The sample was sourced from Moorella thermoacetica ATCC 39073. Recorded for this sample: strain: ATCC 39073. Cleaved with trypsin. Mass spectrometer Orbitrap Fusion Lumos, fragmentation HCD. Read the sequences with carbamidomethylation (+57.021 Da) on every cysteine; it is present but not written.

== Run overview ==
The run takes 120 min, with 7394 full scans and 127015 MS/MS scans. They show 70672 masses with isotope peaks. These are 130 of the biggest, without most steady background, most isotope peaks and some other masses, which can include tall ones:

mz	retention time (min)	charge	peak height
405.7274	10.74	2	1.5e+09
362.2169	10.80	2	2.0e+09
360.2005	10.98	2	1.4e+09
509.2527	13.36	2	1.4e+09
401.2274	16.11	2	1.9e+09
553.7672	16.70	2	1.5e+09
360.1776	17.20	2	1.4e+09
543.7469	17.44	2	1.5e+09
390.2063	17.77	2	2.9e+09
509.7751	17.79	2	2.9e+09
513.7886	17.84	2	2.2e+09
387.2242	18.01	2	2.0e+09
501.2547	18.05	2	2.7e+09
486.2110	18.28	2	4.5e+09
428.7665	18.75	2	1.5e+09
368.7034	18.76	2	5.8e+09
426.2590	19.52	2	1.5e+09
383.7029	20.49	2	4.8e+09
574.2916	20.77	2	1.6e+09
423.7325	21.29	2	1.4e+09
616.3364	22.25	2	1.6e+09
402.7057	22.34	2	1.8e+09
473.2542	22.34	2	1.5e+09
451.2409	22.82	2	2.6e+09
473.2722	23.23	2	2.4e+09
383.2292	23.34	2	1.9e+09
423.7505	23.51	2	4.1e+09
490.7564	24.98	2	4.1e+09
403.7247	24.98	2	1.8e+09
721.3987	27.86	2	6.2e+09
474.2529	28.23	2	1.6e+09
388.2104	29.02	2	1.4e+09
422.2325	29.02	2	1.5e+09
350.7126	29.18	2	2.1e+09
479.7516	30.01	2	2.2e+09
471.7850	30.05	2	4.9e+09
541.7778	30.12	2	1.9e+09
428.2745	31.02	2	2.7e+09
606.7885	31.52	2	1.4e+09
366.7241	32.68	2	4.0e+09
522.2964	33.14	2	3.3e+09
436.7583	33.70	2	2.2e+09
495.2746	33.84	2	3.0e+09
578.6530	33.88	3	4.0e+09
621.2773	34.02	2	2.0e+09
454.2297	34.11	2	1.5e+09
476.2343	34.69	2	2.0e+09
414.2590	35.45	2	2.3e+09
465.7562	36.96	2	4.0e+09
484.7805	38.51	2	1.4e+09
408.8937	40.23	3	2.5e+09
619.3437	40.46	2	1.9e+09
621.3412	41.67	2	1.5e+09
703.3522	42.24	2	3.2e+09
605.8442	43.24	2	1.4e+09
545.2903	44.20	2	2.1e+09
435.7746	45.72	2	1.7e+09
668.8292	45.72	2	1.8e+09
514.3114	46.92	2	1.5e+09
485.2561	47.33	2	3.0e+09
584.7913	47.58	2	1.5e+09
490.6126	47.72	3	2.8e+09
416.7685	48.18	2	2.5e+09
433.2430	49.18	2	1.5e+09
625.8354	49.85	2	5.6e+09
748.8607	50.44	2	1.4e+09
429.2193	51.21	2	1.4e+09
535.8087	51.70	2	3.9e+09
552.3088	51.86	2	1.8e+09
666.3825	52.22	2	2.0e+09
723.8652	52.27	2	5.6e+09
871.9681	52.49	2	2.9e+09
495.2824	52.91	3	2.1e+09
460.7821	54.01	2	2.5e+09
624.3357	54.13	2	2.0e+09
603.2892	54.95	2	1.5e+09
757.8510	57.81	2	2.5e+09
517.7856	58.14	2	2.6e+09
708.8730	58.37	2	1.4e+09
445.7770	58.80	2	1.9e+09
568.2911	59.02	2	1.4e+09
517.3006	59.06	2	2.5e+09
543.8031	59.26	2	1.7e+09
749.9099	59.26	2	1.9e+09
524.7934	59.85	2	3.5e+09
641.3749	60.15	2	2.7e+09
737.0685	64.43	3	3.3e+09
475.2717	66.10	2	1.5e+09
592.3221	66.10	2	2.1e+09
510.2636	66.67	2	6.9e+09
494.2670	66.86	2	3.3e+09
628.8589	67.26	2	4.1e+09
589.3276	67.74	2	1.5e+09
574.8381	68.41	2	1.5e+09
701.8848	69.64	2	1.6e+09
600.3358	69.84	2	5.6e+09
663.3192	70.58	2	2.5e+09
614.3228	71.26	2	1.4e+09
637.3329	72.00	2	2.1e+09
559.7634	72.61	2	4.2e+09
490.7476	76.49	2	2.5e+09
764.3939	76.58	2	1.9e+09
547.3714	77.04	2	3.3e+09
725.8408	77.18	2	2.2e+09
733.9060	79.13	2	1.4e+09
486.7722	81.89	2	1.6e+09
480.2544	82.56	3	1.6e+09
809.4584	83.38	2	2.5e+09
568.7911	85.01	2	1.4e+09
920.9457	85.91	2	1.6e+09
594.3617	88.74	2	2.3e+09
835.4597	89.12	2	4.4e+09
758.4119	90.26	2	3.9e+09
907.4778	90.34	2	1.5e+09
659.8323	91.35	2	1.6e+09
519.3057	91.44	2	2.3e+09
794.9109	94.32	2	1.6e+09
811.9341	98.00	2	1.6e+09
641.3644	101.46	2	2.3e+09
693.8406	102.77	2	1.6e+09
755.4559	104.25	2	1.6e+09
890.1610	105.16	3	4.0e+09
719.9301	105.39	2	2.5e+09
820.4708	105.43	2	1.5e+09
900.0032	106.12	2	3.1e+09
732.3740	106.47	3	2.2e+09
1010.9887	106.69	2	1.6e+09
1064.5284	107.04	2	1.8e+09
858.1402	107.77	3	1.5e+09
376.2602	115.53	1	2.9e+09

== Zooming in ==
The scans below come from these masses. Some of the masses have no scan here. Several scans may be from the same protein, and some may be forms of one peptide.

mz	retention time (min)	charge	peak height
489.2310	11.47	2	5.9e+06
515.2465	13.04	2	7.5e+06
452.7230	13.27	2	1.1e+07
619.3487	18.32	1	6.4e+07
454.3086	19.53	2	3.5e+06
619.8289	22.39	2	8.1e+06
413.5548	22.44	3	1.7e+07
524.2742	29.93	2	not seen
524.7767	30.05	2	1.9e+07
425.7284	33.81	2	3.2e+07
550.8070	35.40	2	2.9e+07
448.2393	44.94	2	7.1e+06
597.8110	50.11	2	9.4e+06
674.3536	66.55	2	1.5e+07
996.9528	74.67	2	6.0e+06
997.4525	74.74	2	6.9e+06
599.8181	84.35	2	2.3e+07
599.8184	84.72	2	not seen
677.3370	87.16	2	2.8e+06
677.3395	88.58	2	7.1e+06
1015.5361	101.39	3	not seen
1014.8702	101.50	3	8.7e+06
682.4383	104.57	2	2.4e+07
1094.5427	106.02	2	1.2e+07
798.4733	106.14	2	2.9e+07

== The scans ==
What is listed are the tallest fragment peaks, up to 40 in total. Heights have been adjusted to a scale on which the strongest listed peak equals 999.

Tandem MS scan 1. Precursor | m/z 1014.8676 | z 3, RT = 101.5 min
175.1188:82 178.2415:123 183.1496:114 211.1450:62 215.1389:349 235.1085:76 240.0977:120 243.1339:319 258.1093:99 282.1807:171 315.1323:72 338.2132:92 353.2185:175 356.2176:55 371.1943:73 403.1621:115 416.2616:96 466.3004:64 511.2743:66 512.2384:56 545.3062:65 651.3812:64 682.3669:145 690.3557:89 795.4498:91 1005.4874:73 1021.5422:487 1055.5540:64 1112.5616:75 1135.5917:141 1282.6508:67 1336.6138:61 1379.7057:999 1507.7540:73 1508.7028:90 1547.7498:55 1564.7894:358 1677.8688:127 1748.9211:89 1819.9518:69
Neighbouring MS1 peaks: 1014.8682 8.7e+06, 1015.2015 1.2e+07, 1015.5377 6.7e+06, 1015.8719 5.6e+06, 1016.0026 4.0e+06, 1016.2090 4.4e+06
Candidates, best first:
  EILEQEGLTPIAALGQPFNPELHEAVAR 0.99
From: Protein GrpE (grpE, Q2RKX5)
Interpreted peaks: 175.1188 y1, 183.1496 internal PI-CO, 211.1450 internal PI, 215.1389 a2, 240.0977 internal EQ-H2O, 243.1339 b2, 258.1093 internal EQ, 282.1807 internal PIA, 315.1323 internal QEG, 353.2185 internal PIAA, 356.2176 b3, 371.1943 internal LEQ, 416.2616 y4, 466.3004 internal PIAAL, 511.2743 y9++, 545.3062 y5, 682.3669 y6, 690.3557 y12++, 795.4498 y7, 1021.5422 y9, 1135.5917 y10, 1282.6508 y11, 1379.7057 y12, 1507.7540 y13, 1547.7498 y14-NH3, 1564.7894 y14, 1677.8688 y15, 1748.9211 y16, 1819.9518 y17

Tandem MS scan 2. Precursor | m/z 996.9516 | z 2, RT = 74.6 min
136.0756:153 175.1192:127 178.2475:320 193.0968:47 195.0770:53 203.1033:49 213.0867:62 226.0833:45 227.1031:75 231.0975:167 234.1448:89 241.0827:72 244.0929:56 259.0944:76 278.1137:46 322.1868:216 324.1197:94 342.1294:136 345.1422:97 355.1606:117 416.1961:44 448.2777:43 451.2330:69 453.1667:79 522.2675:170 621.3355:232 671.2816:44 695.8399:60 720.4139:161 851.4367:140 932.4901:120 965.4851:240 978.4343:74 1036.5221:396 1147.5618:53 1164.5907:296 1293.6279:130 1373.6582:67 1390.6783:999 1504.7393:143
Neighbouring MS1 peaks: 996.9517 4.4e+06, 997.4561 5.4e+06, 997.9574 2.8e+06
Candidates, best first:
  EETENPEQANMVVAEFR 0.99
From: Protein GrpE (grpE, Q2RKX5)
Interpreted peaks: 175.1192 y1, 226.0833 internal EN-H2O, 227.1031 internal PE, 231.0975 a2, 241.0827 b2-H2O, 244.0929 internal EN, 259.0944 b2, 322.1868 y2, 342.1294 b3-H2O, 345.1422 internal TEN, 355.1606 internal PEQ, 416.1961 internal ANMV, 451.2330 y3, 522.2675 y4, 621.3355 y5, 671.2816 internal PEQANM, 695.8399 y12++, 720.4139 y6, 851.4367 y7, 965.4851 y8, 1036.5221 y9, 1147.5618 y10-NH3, 1164.5907 y10, 1293.6279 y11, 1373.6582 y12-NH3, 1390.6783 y12, 1504.7393 y13

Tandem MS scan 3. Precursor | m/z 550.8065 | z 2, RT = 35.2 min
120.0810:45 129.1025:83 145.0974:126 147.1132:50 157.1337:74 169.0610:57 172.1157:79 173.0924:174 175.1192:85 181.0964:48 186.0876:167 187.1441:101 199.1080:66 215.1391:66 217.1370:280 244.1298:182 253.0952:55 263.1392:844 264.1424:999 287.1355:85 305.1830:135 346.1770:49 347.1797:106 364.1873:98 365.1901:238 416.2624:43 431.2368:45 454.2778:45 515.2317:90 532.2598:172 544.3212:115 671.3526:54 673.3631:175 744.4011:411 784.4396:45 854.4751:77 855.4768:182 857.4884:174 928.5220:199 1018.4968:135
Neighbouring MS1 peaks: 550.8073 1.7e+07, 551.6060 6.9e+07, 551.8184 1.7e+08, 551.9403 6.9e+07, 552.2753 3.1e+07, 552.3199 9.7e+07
Candidates, best first:
  TAALAELQQR 0.99
From: Protein GrpE (grpE, Q2RKX5)
Interpreted peaks: 145.0974 a2, 173.0924 b2, 175.1192 y1, 244.1298 b3, 364.1873 y6-NH3++, 431.2368 y3, 544.3212 y4, 673.3631 y5, 744.4011 y6, 857.4884 y7, 928.5220 y8

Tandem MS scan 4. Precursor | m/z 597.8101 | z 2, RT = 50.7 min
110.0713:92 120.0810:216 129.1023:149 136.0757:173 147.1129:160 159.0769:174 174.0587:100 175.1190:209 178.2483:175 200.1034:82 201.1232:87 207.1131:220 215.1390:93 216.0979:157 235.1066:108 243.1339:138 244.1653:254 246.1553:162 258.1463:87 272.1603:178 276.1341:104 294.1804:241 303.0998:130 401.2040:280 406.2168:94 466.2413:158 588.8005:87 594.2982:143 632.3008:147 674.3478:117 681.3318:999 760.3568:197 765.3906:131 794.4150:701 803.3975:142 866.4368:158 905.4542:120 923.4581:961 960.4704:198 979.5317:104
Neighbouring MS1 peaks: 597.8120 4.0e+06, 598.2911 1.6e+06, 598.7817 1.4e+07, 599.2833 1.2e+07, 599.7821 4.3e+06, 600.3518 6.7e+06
Candidates, best first:
  TGIEISQGFSR 0.99
From: Uncharacterized protein (Moth_2280, Q2RG72)
Interpreted peaks: 120.0810 imm. F, 159.0769 b2, 175.1190 y1, 201.1232 internal IS, 207.1131 internal FS-CO, 215.1390 internal IE-CO, 216.0979 internal SQ, 235.1066 internal FS, 243.1339 internal IE, 244.1653 a3, 272.1603 b3, 401.2040 b4, 466.2413 y4, 588.8005 precursor-H2O++, 594.2982 y5, 681.3318 y6, 794.4150 y7, 905.4542 y8-H2O, 923.4581 y8

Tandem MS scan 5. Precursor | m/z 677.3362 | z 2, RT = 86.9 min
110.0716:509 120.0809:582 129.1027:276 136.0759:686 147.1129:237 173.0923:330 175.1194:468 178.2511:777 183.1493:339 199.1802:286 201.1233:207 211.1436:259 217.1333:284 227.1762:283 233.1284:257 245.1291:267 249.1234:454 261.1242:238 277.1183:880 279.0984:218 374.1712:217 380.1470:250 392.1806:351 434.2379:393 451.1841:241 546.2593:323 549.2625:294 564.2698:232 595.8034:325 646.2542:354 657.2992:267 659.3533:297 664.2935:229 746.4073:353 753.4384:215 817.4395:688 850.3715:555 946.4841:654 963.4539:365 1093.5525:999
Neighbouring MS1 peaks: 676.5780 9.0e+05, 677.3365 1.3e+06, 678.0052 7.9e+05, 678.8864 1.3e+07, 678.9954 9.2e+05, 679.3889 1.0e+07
Candidates, best first:
  YPFEASLEELR 0.99
From: Uncharacterized protein (Moth_2280, Q2RG72)
Interpreted peaks: 120.0809 imm. F, 136.0759 imm. Y, 175.1194 y1, 233.1284 a2, 261.1242 b2, 374.1712 internal PFE, 595.8034 y10++, 746.4073 y6, 817.4395 y7, 946.4841 y8, 1093.5525 y9
Probable co-eluting peptide: FEILWDDGTTR, charge 2, m/z 676.83; its peaks: 277.1183 b2, 434.2379 y4, 549.2625 y5, 664.2935 y6, 850.3715 y7, 963.4539 y8

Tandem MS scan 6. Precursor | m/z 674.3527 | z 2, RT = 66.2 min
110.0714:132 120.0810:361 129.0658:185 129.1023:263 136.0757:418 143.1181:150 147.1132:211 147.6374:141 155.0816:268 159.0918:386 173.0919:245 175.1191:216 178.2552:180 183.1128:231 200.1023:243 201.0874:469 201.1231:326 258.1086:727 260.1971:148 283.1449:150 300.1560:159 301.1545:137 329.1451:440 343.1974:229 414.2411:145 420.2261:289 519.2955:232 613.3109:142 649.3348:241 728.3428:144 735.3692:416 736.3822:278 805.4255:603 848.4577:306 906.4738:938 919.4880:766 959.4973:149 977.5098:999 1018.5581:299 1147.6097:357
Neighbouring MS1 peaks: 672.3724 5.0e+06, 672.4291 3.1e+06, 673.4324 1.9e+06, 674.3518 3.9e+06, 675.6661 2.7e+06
Candidates, best first:
  AEGLATGVEMTLR 0.99
From: Protein GrpE (grpE, Q2RKX5)
Interpreted peaks: 173.0919 a2, 175.1191 y1, 201.0874 b2, 258.1086 b3, 300.1560 internal EGL, 343.1974 internal GLAT, 649.3348 y5, 805.4255 y7, 906.4738 y8, 959.4973 y9-H2O, 977.5098 y9, 1147.6097 y11

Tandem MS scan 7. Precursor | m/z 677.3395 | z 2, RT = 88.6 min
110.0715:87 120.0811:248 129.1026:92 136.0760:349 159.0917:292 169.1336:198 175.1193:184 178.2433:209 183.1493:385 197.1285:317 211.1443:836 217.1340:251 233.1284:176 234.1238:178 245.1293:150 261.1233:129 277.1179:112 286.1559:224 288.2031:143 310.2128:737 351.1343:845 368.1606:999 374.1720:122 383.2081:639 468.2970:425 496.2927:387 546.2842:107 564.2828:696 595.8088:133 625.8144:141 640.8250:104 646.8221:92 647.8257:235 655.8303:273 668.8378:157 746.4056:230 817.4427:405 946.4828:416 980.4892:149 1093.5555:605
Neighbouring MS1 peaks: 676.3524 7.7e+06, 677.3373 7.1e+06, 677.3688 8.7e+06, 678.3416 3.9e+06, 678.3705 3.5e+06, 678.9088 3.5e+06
Same precursor as scan 5, but 2 min later. The peaks in common include that scan's b2, y1, y6, y7, y8, y9 and y10++.
Candidates, best first:
  YPFEASLEELR 0.99
From: Uncharacterized protein (Moth_2280, Q2RG72)
Interpreted peaks: 120.0811 imm. F, 136.0760 imm. Y, 175.1193 y1, 233.1284 a2, 261.1233 b2, 288.2031 y2, 374.1720 internal PFE, 546.2842 y4, 595.8088 y10++, 746.4056 y6, 817.4427 y7, 946.4828 y8, 1093.5555 y9

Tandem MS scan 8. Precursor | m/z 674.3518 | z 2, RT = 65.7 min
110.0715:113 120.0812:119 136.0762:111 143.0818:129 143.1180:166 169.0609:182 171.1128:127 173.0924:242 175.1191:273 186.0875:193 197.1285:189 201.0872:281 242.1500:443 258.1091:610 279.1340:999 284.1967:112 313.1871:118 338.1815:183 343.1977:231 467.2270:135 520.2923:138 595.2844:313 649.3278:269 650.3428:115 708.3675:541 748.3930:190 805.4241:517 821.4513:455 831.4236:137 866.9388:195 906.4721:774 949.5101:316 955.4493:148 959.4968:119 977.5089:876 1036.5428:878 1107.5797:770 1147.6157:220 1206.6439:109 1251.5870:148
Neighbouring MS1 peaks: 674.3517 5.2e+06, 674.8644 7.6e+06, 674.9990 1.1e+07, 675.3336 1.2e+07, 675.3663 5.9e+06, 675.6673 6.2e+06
Same precursor as scan 6 and at about the same time. Shared peaks include scan 6's b2, b3, y1, y5, y7, y8, y9 and y11.
Candidates, best first:
  AEGLATGVEMTLR 0.99
From: Protein GrpE (grpE, Q2RKX5)
Interpreted peaks: 173.0924 a2, 175.1191 y1, 201.0872 b2, 242.1500 internal GLA, 258.1091 b3, 343.1977 internal GLAT, 520.2923 y4, 649.3278 y5, 805.4241 y7, 906.4721 y8, 959.4968 y9-H2O, 977.5089 y9, 1147.6157 y11

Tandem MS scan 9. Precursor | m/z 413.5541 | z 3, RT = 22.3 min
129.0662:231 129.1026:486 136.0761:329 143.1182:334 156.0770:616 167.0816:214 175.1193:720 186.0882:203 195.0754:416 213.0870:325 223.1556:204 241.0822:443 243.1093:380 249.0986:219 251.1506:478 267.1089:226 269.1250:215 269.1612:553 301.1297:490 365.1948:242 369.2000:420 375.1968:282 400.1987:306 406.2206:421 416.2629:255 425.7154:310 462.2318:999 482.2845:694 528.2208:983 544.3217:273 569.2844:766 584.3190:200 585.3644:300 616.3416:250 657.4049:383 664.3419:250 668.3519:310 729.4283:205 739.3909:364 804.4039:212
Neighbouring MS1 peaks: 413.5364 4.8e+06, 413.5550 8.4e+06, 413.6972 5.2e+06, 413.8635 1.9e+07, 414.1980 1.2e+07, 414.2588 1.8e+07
Candidates, best first:
  VQHLGELSAER 0.99
From: Uncharacterized protein (Moth_2280, Q2RG72)
Interpreted peaks: 175.1193 y1, 365.1948 b3, 375.1968 y3, 462.2318 y4, 664.3419 b6

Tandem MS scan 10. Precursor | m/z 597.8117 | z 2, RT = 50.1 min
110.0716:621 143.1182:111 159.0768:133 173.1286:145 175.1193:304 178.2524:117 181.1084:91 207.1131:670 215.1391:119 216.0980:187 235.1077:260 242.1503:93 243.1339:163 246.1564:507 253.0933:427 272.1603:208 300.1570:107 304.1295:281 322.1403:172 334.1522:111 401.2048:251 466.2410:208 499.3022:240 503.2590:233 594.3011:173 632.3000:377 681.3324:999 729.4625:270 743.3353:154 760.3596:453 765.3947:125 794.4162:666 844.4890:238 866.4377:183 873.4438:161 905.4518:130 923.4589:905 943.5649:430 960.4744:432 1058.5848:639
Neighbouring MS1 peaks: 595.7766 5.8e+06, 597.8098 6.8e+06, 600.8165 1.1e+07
The same precursor as scan 4. Recurring here: that scan's b3, b4, y1, y4, y5, y6, y7 and y8.
Candidates, best first:
  TGIEISQGFSR 0.99
From: Uncharacterized protein (Moth_2280, Q2RG72)
Interpreted peaks: 159.0768 b2, 175.1193 y1, 272.1603 b3, 300.1570 internal GIE, 401.2048 b4, 466.2410 y4, 594.3011 y5, 681.3324 y6, 794.4162 y7, 905.4518 y8-H2O, 923.4589 y8
Probable co-eluting peptide: SFSLQEAADAR, charge 2, m/z 597.79; its peaks: 235.1077 b2, 246.1564 y2, 322.1403 b3, 503.2590 y5, 632.3000 y6, 760.3596 y7, 873.4438 y8, 960.4744 y9

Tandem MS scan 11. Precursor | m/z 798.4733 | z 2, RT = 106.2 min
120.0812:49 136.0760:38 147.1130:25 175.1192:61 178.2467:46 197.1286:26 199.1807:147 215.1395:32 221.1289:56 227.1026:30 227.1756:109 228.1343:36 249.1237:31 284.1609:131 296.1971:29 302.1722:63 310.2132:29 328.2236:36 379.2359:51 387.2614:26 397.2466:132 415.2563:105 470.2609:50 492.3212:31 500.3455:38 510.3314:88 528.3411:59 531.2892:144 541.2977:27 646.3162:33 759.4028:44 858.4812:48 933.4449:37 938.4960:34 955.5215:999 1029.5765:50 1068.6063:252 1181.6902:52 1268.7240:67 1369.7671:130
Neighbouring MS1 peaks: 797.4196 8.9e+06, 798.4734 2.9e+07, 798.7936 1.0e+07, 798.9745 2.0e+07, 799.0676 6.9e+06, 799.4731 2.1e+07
Candidates, best first:
  LITSLLPVLDNLER 0.99
From: Protein GrpE (grpE, Q2RKX5)
Interpreted peaks: 175.1192 y1, 197.1286 internal PV, 199.1807 a2, 215.1395 internal IT, 227.1756 b2, 228.1343 internal NL, 284.1609 internal ITS-H2O, 302.1722 internal ITS, 310.2132 b3-H2O, 328.2236 b3, 387.2614 a4, 397.2466 b4-H2O, 415.2563 b4, 500.3455 a5, 510.3314 b5-H2O, 528.3411 b5, 531.2892 y4, 646.3162 y5, 759.4028 y6, 938.4960 y8-NH3, 955.5215 y8, 1068.6063 y9, 1181.6902 y10, 1268.7240 y11, 1369.7671 y12

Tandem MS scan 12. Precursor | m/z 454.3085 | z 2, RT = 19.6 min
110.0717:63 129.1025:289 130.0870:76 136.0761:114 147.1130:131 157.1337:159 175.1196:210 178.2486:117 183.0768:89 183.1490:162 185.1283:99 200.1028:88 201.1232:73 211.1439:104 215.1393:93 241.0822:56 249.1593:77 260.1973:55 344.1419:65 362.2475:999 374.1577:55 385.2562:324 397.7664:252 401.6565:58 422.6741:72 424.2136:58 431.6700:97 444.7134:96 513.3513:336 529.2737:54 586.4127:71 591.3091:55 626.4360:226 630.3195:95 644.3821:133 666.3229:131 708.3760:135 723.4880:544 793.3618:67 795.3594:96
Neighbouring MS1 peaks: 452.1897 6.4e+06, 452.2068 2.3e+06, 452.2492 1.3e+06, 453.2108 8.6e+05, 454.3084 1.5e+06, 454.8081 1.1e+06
Candidates, best first:
  IAPLKPIR 0.99
From: Uncharacterized protein (Moth_2280, Q2RG72)
Interpreted peaks: 157.1337 a2, 175.1196 y1, 183.1490 internal PL-CO, 185.1283 b2, 211.1439 internal PL, 362.2475 y6++, 385.2562 y3, 397.7664 y7++, 513.3513 y4, 626.4360 y5, 723.4880 y6

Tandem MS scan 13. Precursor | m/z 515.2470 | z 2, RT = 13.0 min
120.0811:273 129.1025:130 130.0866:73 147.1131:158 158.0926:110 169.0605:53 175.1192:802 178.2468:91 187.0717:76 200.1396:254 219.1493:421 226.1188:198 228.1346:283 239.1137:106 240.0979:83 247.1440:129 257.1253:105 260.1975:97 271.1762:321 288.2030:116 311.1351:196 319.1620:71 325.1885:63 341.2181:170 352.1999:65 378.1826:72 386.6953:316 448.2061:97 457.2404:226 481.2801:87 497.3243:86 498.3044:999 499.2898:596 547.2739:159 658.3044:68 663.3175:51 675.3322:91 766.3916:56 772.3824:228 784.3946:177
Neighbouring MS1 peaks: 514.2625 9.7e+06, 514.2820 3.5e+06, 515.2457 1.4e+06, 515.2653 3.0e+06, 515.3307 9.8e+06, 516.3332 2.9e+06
Candidates, best first:
  EGAPQVEGDK 0.99
From: Uncharacterized protein (Moth_2280, Q2RG72)
Interpreted peaks: 129.1025 y1-H2O, 130.0866 y1-NH3, 147.1131 y1, 169.0605 b2-H2O, 187.0717 b2, 240.0979 b3-H2O, 319.1620 y3, 378.1826 y7-NH3++, 386.6953 y7++, 448.2061 y4, 547.2739 y5, 658.3044 y6-NH3, 675.3322 y6, 772.3824 y7

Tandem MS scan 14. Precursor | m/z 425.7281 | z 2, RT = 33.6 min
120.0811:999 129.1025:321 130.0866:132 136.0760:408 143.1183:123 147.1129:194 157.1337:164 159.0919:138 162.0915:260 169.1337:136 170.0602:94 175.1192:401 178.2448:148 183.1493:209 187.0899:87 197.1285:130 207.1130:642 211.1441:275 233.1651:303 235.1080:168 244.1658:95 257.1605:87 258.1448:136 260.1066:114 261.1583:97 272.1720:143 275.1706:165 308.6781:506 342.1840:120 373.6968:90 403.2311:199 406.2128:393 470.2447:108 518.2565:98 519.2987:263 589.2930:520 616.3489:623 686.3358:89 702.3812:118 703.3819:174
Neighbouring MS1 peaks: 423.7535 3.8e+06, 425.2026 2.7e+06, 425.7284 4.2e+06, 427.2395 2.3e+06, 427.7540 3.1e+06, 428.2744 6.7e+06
Candidates, best first:
  FSPLMQK 0.99
From: Uncharacterized protein (Moth_2280, Q2RG72)
Interpreted peaks: 120.0811 imm. F, 129.1025 y1-H2O, 130.0866 y1-NH3, 147.1129 y1, 183.1493 internal PL-CO, 207.1130 a2, 211.1441 internal PL, 235.1080 b2, 257.1605 y2-H2O, 258.1448 y2-NH3, 260.1066 internal MQ, 275.1706 y2, 308.6781 y5++, 342.1840 internal PLM, 406.2128 y3, 470.2447 internal PLMQ, 519.2987 y4, 616.3489 y5, 686.3358 b6-H2O, 703.3819 y6

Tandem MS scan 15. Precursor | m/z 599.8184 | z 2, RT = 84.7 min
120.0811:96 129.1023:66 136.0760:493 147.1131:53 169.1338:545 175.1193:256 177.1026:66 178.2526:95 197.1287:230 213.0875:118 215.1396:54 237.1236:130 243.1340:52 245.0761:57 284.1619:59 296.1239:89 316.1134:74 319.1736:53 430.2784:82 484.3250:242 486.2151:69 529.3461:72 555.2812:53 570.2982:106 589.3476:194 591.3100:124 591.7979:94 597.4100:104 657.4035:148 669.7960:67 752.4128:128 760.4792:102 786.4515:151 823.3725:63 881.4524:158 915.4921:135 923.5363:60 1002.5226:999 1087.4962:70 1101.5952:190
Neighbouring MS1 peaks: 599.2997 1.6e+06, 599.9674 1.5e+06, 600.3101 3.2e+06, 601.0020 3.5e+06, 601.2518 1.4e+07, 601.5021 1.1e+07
Candidates, best first:
  GFIEYPVFAR 0.90
From: Uncharacterized protein (Moth_2280, Q2RG72)
Interpreted peaks: 120.0811 imm. F, 136.0760 imm. Y, 175.1193 y1, 177.1026 a2, 589.3476 y5, 591.3100 precursor-NH3++, 752.4128 y6, 881.4524 y7

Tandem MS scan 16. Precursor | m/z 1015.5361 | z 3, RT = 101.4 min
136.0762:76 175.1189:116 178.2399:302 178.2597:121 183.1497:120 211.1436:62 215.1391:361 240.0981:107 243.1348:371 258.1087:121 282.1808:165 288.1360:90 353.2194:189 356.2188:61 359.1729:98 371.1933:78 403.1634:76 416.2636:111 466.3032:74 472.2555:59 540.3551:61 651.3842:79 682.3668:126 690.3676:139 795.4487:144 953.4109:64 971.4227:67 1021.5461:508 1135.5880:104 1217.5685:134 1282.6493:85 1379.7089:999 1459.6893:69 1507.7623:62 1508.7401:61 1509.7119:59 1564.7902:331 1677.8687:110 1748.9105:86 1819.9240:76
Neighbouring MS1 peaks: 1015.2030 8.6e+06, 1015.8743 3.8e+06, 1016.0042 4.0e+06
Candidates, best first:
  EILEQEGLTPIAALGQPFNPELHEAVAR picked at isotope +2 0.95
From: Protein GrpE (grpE, Q2RKX5)
Interpreted peaks: 175.1189 y1, 183.1497 internal PI-CO, 211.1436 internal PI, 215.1391 a2, 240.0981 internal EQ-H2O, 243.1348 b2, 258.1087 internal EQ, 282.1808 internal PIA, 353.2194 internal PIAA, 356.2188 b3, 359.1729 internal PFN, 371.1933 internal LEQ, 416.2636 y4, 466.3032 internal PIAAL, 682.3668 y6, 795.4487 y7, 1021.5461 y9, 1135.5880 y10, 1282.6493 y11, 1379.7089 y12, 1507.7623 y13, 1564.7902 y14, 1677.8687 y15, 1748.9105 y16

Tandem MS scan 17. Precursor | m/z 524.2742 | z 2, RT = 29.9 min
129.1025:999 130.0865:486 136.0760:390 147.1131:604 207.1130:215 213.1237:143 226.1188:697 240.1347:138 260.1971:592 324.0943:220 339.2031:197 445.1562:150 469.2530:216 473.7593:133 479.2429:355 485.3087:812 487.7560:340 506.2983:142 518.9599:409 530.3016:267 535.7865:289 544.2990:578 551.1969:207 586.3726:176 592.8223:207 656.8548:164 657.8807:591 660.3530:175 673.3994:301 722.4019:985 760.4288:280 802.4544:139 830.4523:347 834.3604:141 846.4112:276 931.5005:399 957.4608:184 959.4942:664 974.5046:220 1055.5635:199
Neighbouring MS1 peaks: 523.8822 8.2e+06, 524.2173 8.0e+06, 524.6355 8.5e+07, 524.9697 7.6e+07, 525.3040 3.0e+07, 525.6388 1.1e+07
Candidates, best first:
  ADTSSGLAGIR 0.90
From: Uncharacterized protein (Moth_2280, Q2RG72)
Interpreted peaks: 586.3726 y6, 673.3994 y7, 760.4288 y8, 959.4942 y10-NH3

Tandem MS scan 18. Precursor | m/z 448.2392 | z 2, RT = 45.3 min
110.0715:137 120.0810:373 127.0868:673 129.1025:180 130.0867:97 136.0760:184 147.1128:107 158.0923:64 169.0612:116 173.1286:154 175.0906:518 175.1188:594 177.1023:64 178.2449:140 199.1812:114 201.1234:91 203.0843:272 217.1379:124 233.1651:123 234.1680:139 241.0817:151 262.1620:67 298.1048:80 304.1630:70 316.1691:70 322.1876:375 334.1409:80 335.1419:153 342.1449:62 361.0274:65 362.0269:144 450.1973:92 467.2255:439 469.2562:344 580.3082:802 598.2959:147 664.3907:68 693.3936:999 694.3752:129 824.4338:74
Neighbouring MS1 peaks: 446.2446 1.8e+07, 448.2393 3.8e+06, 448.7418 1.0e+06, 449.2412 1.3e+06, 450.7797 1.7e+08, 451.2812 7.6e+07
Candidates, best first:
  AMLLYER 0.99
From: Uncharacterized protein (Moth_2280, Q2RG72)
Interpreted peaks: 136.0760 imm. Y, 158.0923 y1-NH3, 175.0906 a2, 175.1188 y1, 203.0843 b2, 304.1630 y2, 316.1691 b3, 450.1973 y3-NH3, 467.2255 y3, 580.3082 y4, 693.3936 y5, 824.4338 y6

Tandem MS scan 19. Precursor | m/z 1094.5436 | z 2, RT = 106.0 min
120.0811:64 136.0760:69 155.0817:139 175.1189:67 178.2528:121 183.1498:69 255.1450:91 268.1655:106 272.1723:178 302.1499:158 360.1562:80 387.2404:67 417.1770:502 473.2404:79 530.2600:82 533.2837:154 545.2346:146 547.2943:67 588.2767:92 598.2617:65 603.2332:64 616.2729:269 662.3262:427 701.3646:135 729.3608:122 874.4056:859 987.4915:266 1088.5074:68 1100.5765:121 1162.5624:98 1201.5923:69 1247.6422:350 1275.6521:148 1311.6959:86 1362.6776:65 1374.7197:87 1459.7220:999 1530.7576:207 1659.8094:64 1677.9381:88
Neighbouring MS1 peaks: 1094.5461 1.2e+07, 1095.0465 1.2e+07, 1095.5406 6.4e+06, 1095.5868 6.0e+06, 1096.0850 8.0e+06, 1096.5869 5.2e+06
Candidates, best first:
  IPGFDQAPDFIIPDEFNPR 0.99
From: Uncharacterized protein (Moth_2280, Q2RG72)
Interpreted peaks: 120.0811 imm. F, 155.0817 internal PG, 175.1189 y1, 183.1498 a2, 255.1450 y2-NH3, 268.1655 b3, 272.1723 y2, 302.1499 internal PGF, 360.1562 internal PDF, 417.1770 internal PGFD, 473.2404 internal PDFI, 530.2600 b5, 533.2837 y4, 545.2346 internal PGFDQ, 616.2729 internal PGFDQA, 662.3262 y5, 701.3646 a7, 729.3608 b7, 874.4056 y7, 987.4915 y8, 1088.5074 b10, 1100.5765 y9, 1201.5923 b11, 1247.6422 y10, 1362.6776 y11, 1459.7220 y12, 1530.7576 y13

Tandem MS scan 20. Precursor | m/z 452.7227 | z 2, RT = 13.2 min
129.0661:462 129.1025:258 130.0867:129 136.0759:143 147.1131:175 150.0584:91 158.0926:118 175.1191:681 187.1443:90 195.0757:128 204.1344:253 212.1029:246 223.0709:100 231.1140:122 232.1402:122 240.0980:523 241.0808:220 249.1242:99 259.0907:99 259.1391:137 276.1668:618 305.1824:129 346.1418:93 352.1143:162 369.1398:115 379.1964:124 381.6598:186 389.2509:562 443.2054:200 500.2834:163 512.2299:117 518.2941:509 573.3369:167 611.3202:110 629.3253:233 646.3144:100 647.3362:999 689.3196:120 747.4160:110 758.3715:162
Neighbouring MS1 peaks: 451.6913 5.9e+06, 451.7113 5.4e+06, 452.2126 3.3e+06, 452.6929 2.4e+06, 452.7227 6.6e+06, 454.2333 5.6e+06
Candidates, best first:
  EQEELTR 0.99
From: Protein GrpE (grpE, Q2RKX5)
Interpreted peaks: 158.0926 y1-NH3, 175.1191 y1, 240.0980 b2-H2O, 241.0808 b2-NH3, 259.0907 internal EE, 259.1391 y2-NH3, 276.1668 y2, 369.1398 b3-H2O, 379.1964 y6-H2O++, 389.2509 y3, 500.2834 y4-H2O, 518.2941 y4, 629.3253 y5-H2O, 647.3362 y5, 758.3715 y6-NH3

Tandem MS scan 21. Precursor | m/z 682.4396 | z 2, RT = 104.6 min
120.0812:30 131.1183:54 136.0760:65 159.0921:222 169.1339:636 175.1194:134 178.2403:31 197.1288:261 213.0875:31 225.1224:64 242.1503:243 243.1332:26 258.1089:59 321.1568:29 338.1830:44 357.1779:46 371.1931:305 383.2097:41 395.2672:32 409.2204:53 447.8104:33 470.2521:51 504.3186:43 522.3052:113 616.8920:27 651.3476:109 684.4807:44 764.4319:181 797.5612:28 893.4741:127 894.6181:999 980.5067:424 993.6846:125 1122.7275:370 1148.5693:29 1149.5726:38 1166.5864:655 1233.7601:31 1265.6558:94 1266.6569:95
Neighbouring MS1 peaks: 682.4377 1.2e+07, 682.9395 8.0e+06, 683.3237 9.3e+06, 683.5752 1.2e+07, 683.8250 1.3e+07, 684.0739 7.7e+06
Candidates, best first:
  IQEVPLALIVLR 0.99
From: Uncharacterized protein (Moth_2280, Q2RG72)
Interpreted peaks: 169.1339 internal VP-CO, 175.1194 y1, 197.1288 internal VP, 225.1224 b2-NH3, 242.1503 b2, 258.1089 internal QE, 357.1779 internal QEV, 371.1931 b3, 395.2672 internal PLAL, 447.8104 y8++, 616.8920 y11-H2O++, 684.4807 y6, 797.5612 y7, 894.6181 y8, 993.6846 y9, 1122.7275 y10, 1233.7601 y11-NH3

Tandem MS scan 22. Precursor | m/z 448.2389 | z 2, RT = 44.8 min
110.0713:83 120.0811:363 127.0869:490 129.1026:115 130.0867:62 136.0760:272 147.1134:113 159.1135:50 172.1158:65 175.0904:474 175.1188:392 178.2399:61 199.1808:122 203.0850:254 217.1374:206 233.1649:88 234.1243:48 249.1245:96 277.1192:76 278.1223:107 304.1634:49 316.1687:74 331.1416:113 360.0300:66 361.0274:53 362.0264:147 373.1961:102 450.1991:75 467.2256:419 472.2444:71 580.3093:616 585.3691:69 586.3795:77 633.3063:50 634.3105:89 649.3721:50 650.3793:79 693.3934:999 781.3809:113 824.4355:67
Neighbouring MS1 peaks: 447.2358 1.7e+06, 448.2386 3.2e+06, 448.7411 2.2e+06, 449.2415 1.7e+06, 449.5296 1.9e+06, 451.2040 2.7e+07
The same precursor as scan 18. Shared peaks include that scan's b2, b3, y1, y2, y3, y4, y5 and y6.
Candidates, best first:
  AMLLYER 0.99
From: Uncharacterized protein (Moth_2280, Q2RG72)
Interpreted peaks: 136.0760 imm. Y, 175.0904 a2, 175.1188 y1, 203.0850 b2, 304.1634 y2, 316.1687 b3, 450.1991 y3-NH3, 467.2256 y3, 580.3093 y4, 693.3934 y5, 824.4355 y6

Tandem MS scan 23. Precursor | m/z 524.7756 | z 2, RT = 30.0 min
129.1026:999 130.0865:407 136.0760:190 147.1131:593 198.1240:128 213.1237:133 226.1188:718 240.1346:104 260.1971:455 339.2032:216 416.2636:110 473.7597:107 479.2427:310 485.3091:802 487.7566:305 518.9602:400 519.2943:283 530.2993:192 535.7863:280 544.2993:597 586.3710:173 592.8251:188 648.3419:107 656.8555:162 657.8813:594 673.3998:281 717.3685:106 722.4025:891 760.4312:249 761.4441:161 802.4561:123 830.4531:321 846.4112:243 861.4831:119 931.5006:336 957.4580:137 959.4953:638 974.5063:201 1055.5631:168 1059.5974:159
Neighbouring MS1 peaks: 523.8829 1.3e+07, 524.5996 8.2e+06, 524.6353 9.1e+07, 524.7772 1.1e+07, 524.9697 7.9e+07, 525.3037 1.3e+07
Candidates, best first:
  ADTSSGLAGIR picked at isotope +1 0.90
From: Uncharacterized protein (Moth_2280, Q2RG72)
Interpreted peaks: 416.2636 y4, 586.3710 y6, 673.3998 y7, 760.4312 y8, 861.4831 y9, 959.4953 y10-NH3

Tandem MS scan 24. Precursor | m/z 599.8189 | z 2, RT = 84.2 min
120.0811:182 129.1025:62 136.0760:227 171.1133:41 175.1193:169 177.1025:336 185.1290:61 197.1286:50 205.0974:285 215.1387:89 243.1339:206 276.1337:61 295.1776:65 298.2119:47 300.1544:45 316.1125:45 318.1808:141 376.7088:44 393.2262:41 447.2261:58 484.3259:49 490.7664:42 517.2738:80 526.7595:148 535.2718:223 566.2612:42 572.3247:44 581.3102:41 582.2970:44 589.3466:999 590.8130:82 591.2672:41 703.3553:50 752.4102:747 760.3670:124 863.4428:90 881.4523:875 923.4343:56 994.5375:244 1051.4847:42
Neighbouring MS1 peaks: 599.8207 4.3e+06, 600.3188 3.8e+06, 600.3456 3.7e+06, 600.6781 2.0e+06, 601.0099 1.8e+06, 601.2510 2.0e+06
Same precursor as scan 15. Recurring here: scan 15's y1, y5, y6 and y7.
Candidates, best first:
  GFIEYPVFAR 0.99
From: Uncharacterized protein (Moth_2280, Q2RG72)
Interpreted peaks: 120.0811 imm. F, 136.0760 imm. Y, 175.1193 y1, 177.1025 a2, 197.1286 internal PV, 205.0974 b2, 215.1387 internal IE-CO, 243.1339 internal IE, 295.1776 y5++, 318.1808 b3, 376.7088 y6++, 393.2262 y3, 447.2261 b4, 572.3247 y5-NH3, 589.3466 y5, 590.8130 precursor-H2O++, 752.4102 y6, 863.4428 y7-H2O, 881.4523 y7, 994.5375 y8

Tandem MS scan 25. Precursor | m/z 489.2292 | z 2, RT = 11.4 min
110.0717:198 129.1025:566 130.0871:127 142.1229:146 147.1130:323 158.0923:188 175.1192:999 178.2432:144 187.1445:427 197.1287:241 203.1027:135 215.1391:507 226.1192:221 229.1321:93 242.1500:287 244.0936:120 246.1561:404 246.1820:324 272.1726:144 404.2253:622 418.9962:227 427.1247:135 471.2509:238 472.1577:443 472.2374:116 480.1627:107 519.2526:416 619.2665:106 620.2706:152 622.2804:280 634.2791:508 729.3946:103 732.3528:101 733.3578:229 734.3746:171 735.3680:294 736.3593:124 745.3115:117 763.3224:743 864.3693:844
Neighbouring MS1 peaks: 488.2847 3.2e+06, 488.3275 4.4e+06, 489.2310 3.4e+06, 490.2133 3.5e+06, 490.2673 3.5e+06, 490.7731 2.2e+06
Candidates, best first:
  ITEDDGTAR 0.99
From: Uncharacterized protein (Moth_2280, Q2RG72)
Interpreted peaks: 158.0923 y1-NH3, 175.1192 y1, 187.1445 a2, 197.1287 b2-H2O, 215.1391 b2, 229.1321 y2-NH3, 246.1561 y2, 404.2253 y4, 519.2526 y5, 634.2791 y6, 745.3115 y7-H2O, 763.3224 y7, 864.3693 y8

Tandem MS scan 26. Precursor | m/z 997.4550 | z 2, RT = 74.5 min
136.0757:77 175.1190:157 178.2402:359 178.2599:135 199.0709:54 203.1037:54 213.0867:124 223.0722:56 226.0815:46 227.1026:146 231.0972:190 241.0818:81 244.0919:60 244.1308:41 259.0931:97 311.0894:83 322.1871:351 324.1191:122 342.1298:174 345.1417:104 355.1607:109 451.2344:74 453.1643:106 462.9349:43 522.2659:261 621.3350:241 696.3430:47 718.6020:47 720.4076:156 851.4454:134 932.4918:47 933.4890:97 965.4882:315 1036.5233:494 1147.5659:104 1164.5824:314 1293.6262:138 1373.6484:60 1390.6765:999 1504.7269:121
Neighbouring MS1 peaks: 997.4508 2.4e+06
Candidates, best first:
  EETENPEQANMVVAEFR picked at isotope +1 0.99
From: Protein GrpE (grpE, Q2RKX5)
Interpreted peaks: 175.1190 y1, 226.0815 internal EN-H2O, 227.1026 internal PE, 231.0972 a2, 241.0818 b2-H2O, 244.0919 internal EN, 259.0931 b2, 322.1871 y2, 342.1298 b3-H2O, 345.1417 internal TEN, 355.1607 internal PEQ, 451.2344 y3, 522.2659 y4, 621.3350 y5, 720.4076 y6, 851.4454 y7, 965.4882 y8, 1036.5233 y9, 1147.5659 y10-NH3, 1164.5824 y10, 1293.6262 y11, 1373.6484 y12-NH3, 1390.6765 y12, 1504.7269 y13

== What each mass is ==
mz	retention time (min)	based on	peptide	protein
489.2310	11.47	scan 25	ITEDDGTAR	Uncharacterized protein (Q2RG72)
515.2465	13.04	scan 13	EGAPQVEGDK	Uncharacterized protein (Q2RG72)
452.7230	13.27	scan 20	EQEELTR	grpE
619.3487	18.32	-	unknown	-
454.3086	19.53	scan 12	IAPLKPIR	Uncharacterized protein (Q2RG72)
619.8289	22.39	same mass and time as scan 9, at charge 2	VQHLGELSAER	Uncharacterized protein (Q2RG72)
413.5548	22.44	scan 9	VQHLGELSAER	Uncharacterized protein (Q2RG72)
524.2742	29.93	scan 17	ADTSSGLAGIR	Uncharacterized protein (Q2RG72)
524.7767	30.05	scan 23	ADTSSGLAGIR picked at isotope +1	Uncharacterized protein (Q2RG72)
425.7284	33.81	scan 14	FSPLMQK	Uncharacterized protein (Q2RG72)
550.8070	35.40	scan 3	TAALAELQQR	grpE
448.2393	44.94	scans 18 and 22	AMLLYER	Uncharacterized protein (Q2RG72)
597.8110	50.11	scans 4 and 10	TGIEISQGFSR	Uncharacterized protein (Q2RG72)
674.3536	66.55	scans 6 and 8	AEGLATGVEMTLR	grpE
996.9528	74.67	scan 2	EETENPEQANMVVAEFR	grpE
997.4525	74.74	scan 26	EETENPEQANMVVAEFR picked at isotope +1	grpE
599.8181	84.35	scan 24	GFIEYPVFAR	Uncharacterized protein (Q2RG72)
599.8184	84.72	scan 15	GFIEYPVFAR	Uncharacterized protein (Q2RG72)
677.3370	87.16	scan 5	YPFEASLEELR	Uncharacterized protein (Q2RG72)
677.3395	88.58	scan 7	YPFEASLEELR	Uncharacterized protein (Q2RG72)
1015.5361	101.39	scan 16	EILEQEGLTPIAALGQPFNPELHEAVAR picked at isotope +2	grpE
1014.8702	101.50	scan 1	EILEQEGLTPIAALGQPFNPELHEAVAR	grpE
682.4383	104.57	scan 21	IQEVPLALIVLR	Uncharacterized protein (Q2RG72)
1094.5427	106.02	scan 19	IPGFDQAPDFIIPDEFNPR	Uncharacterized protein (Q2RG72)
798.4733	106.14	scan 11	LITSLLPVLDNLER	grpE

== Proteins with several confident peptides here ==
- Scans 1, 2, 3, 6, 8, 11, 16, 20 and 26: 6 peptides of Protein GrpE (grpE, Q2RKX5). These scans cover residues 68-77, 95-101, 107-120, 130-142 and 146-190 of its 225 residues.
- Scans 4, 5, 7, 9, 10, 12, 13, 14, 15, 17, 18, 19, 21, 22, 23, 24 and 25: 12 peptides of Uncharacterized protein (Moth_2280, Q2RG72). These scans cover residues 3-13, 39-48, 72-83, 101-111, 119-133, 148-157, 164-174, 184-190, 235-253, 260-268 and 274-284 of its 342 residues.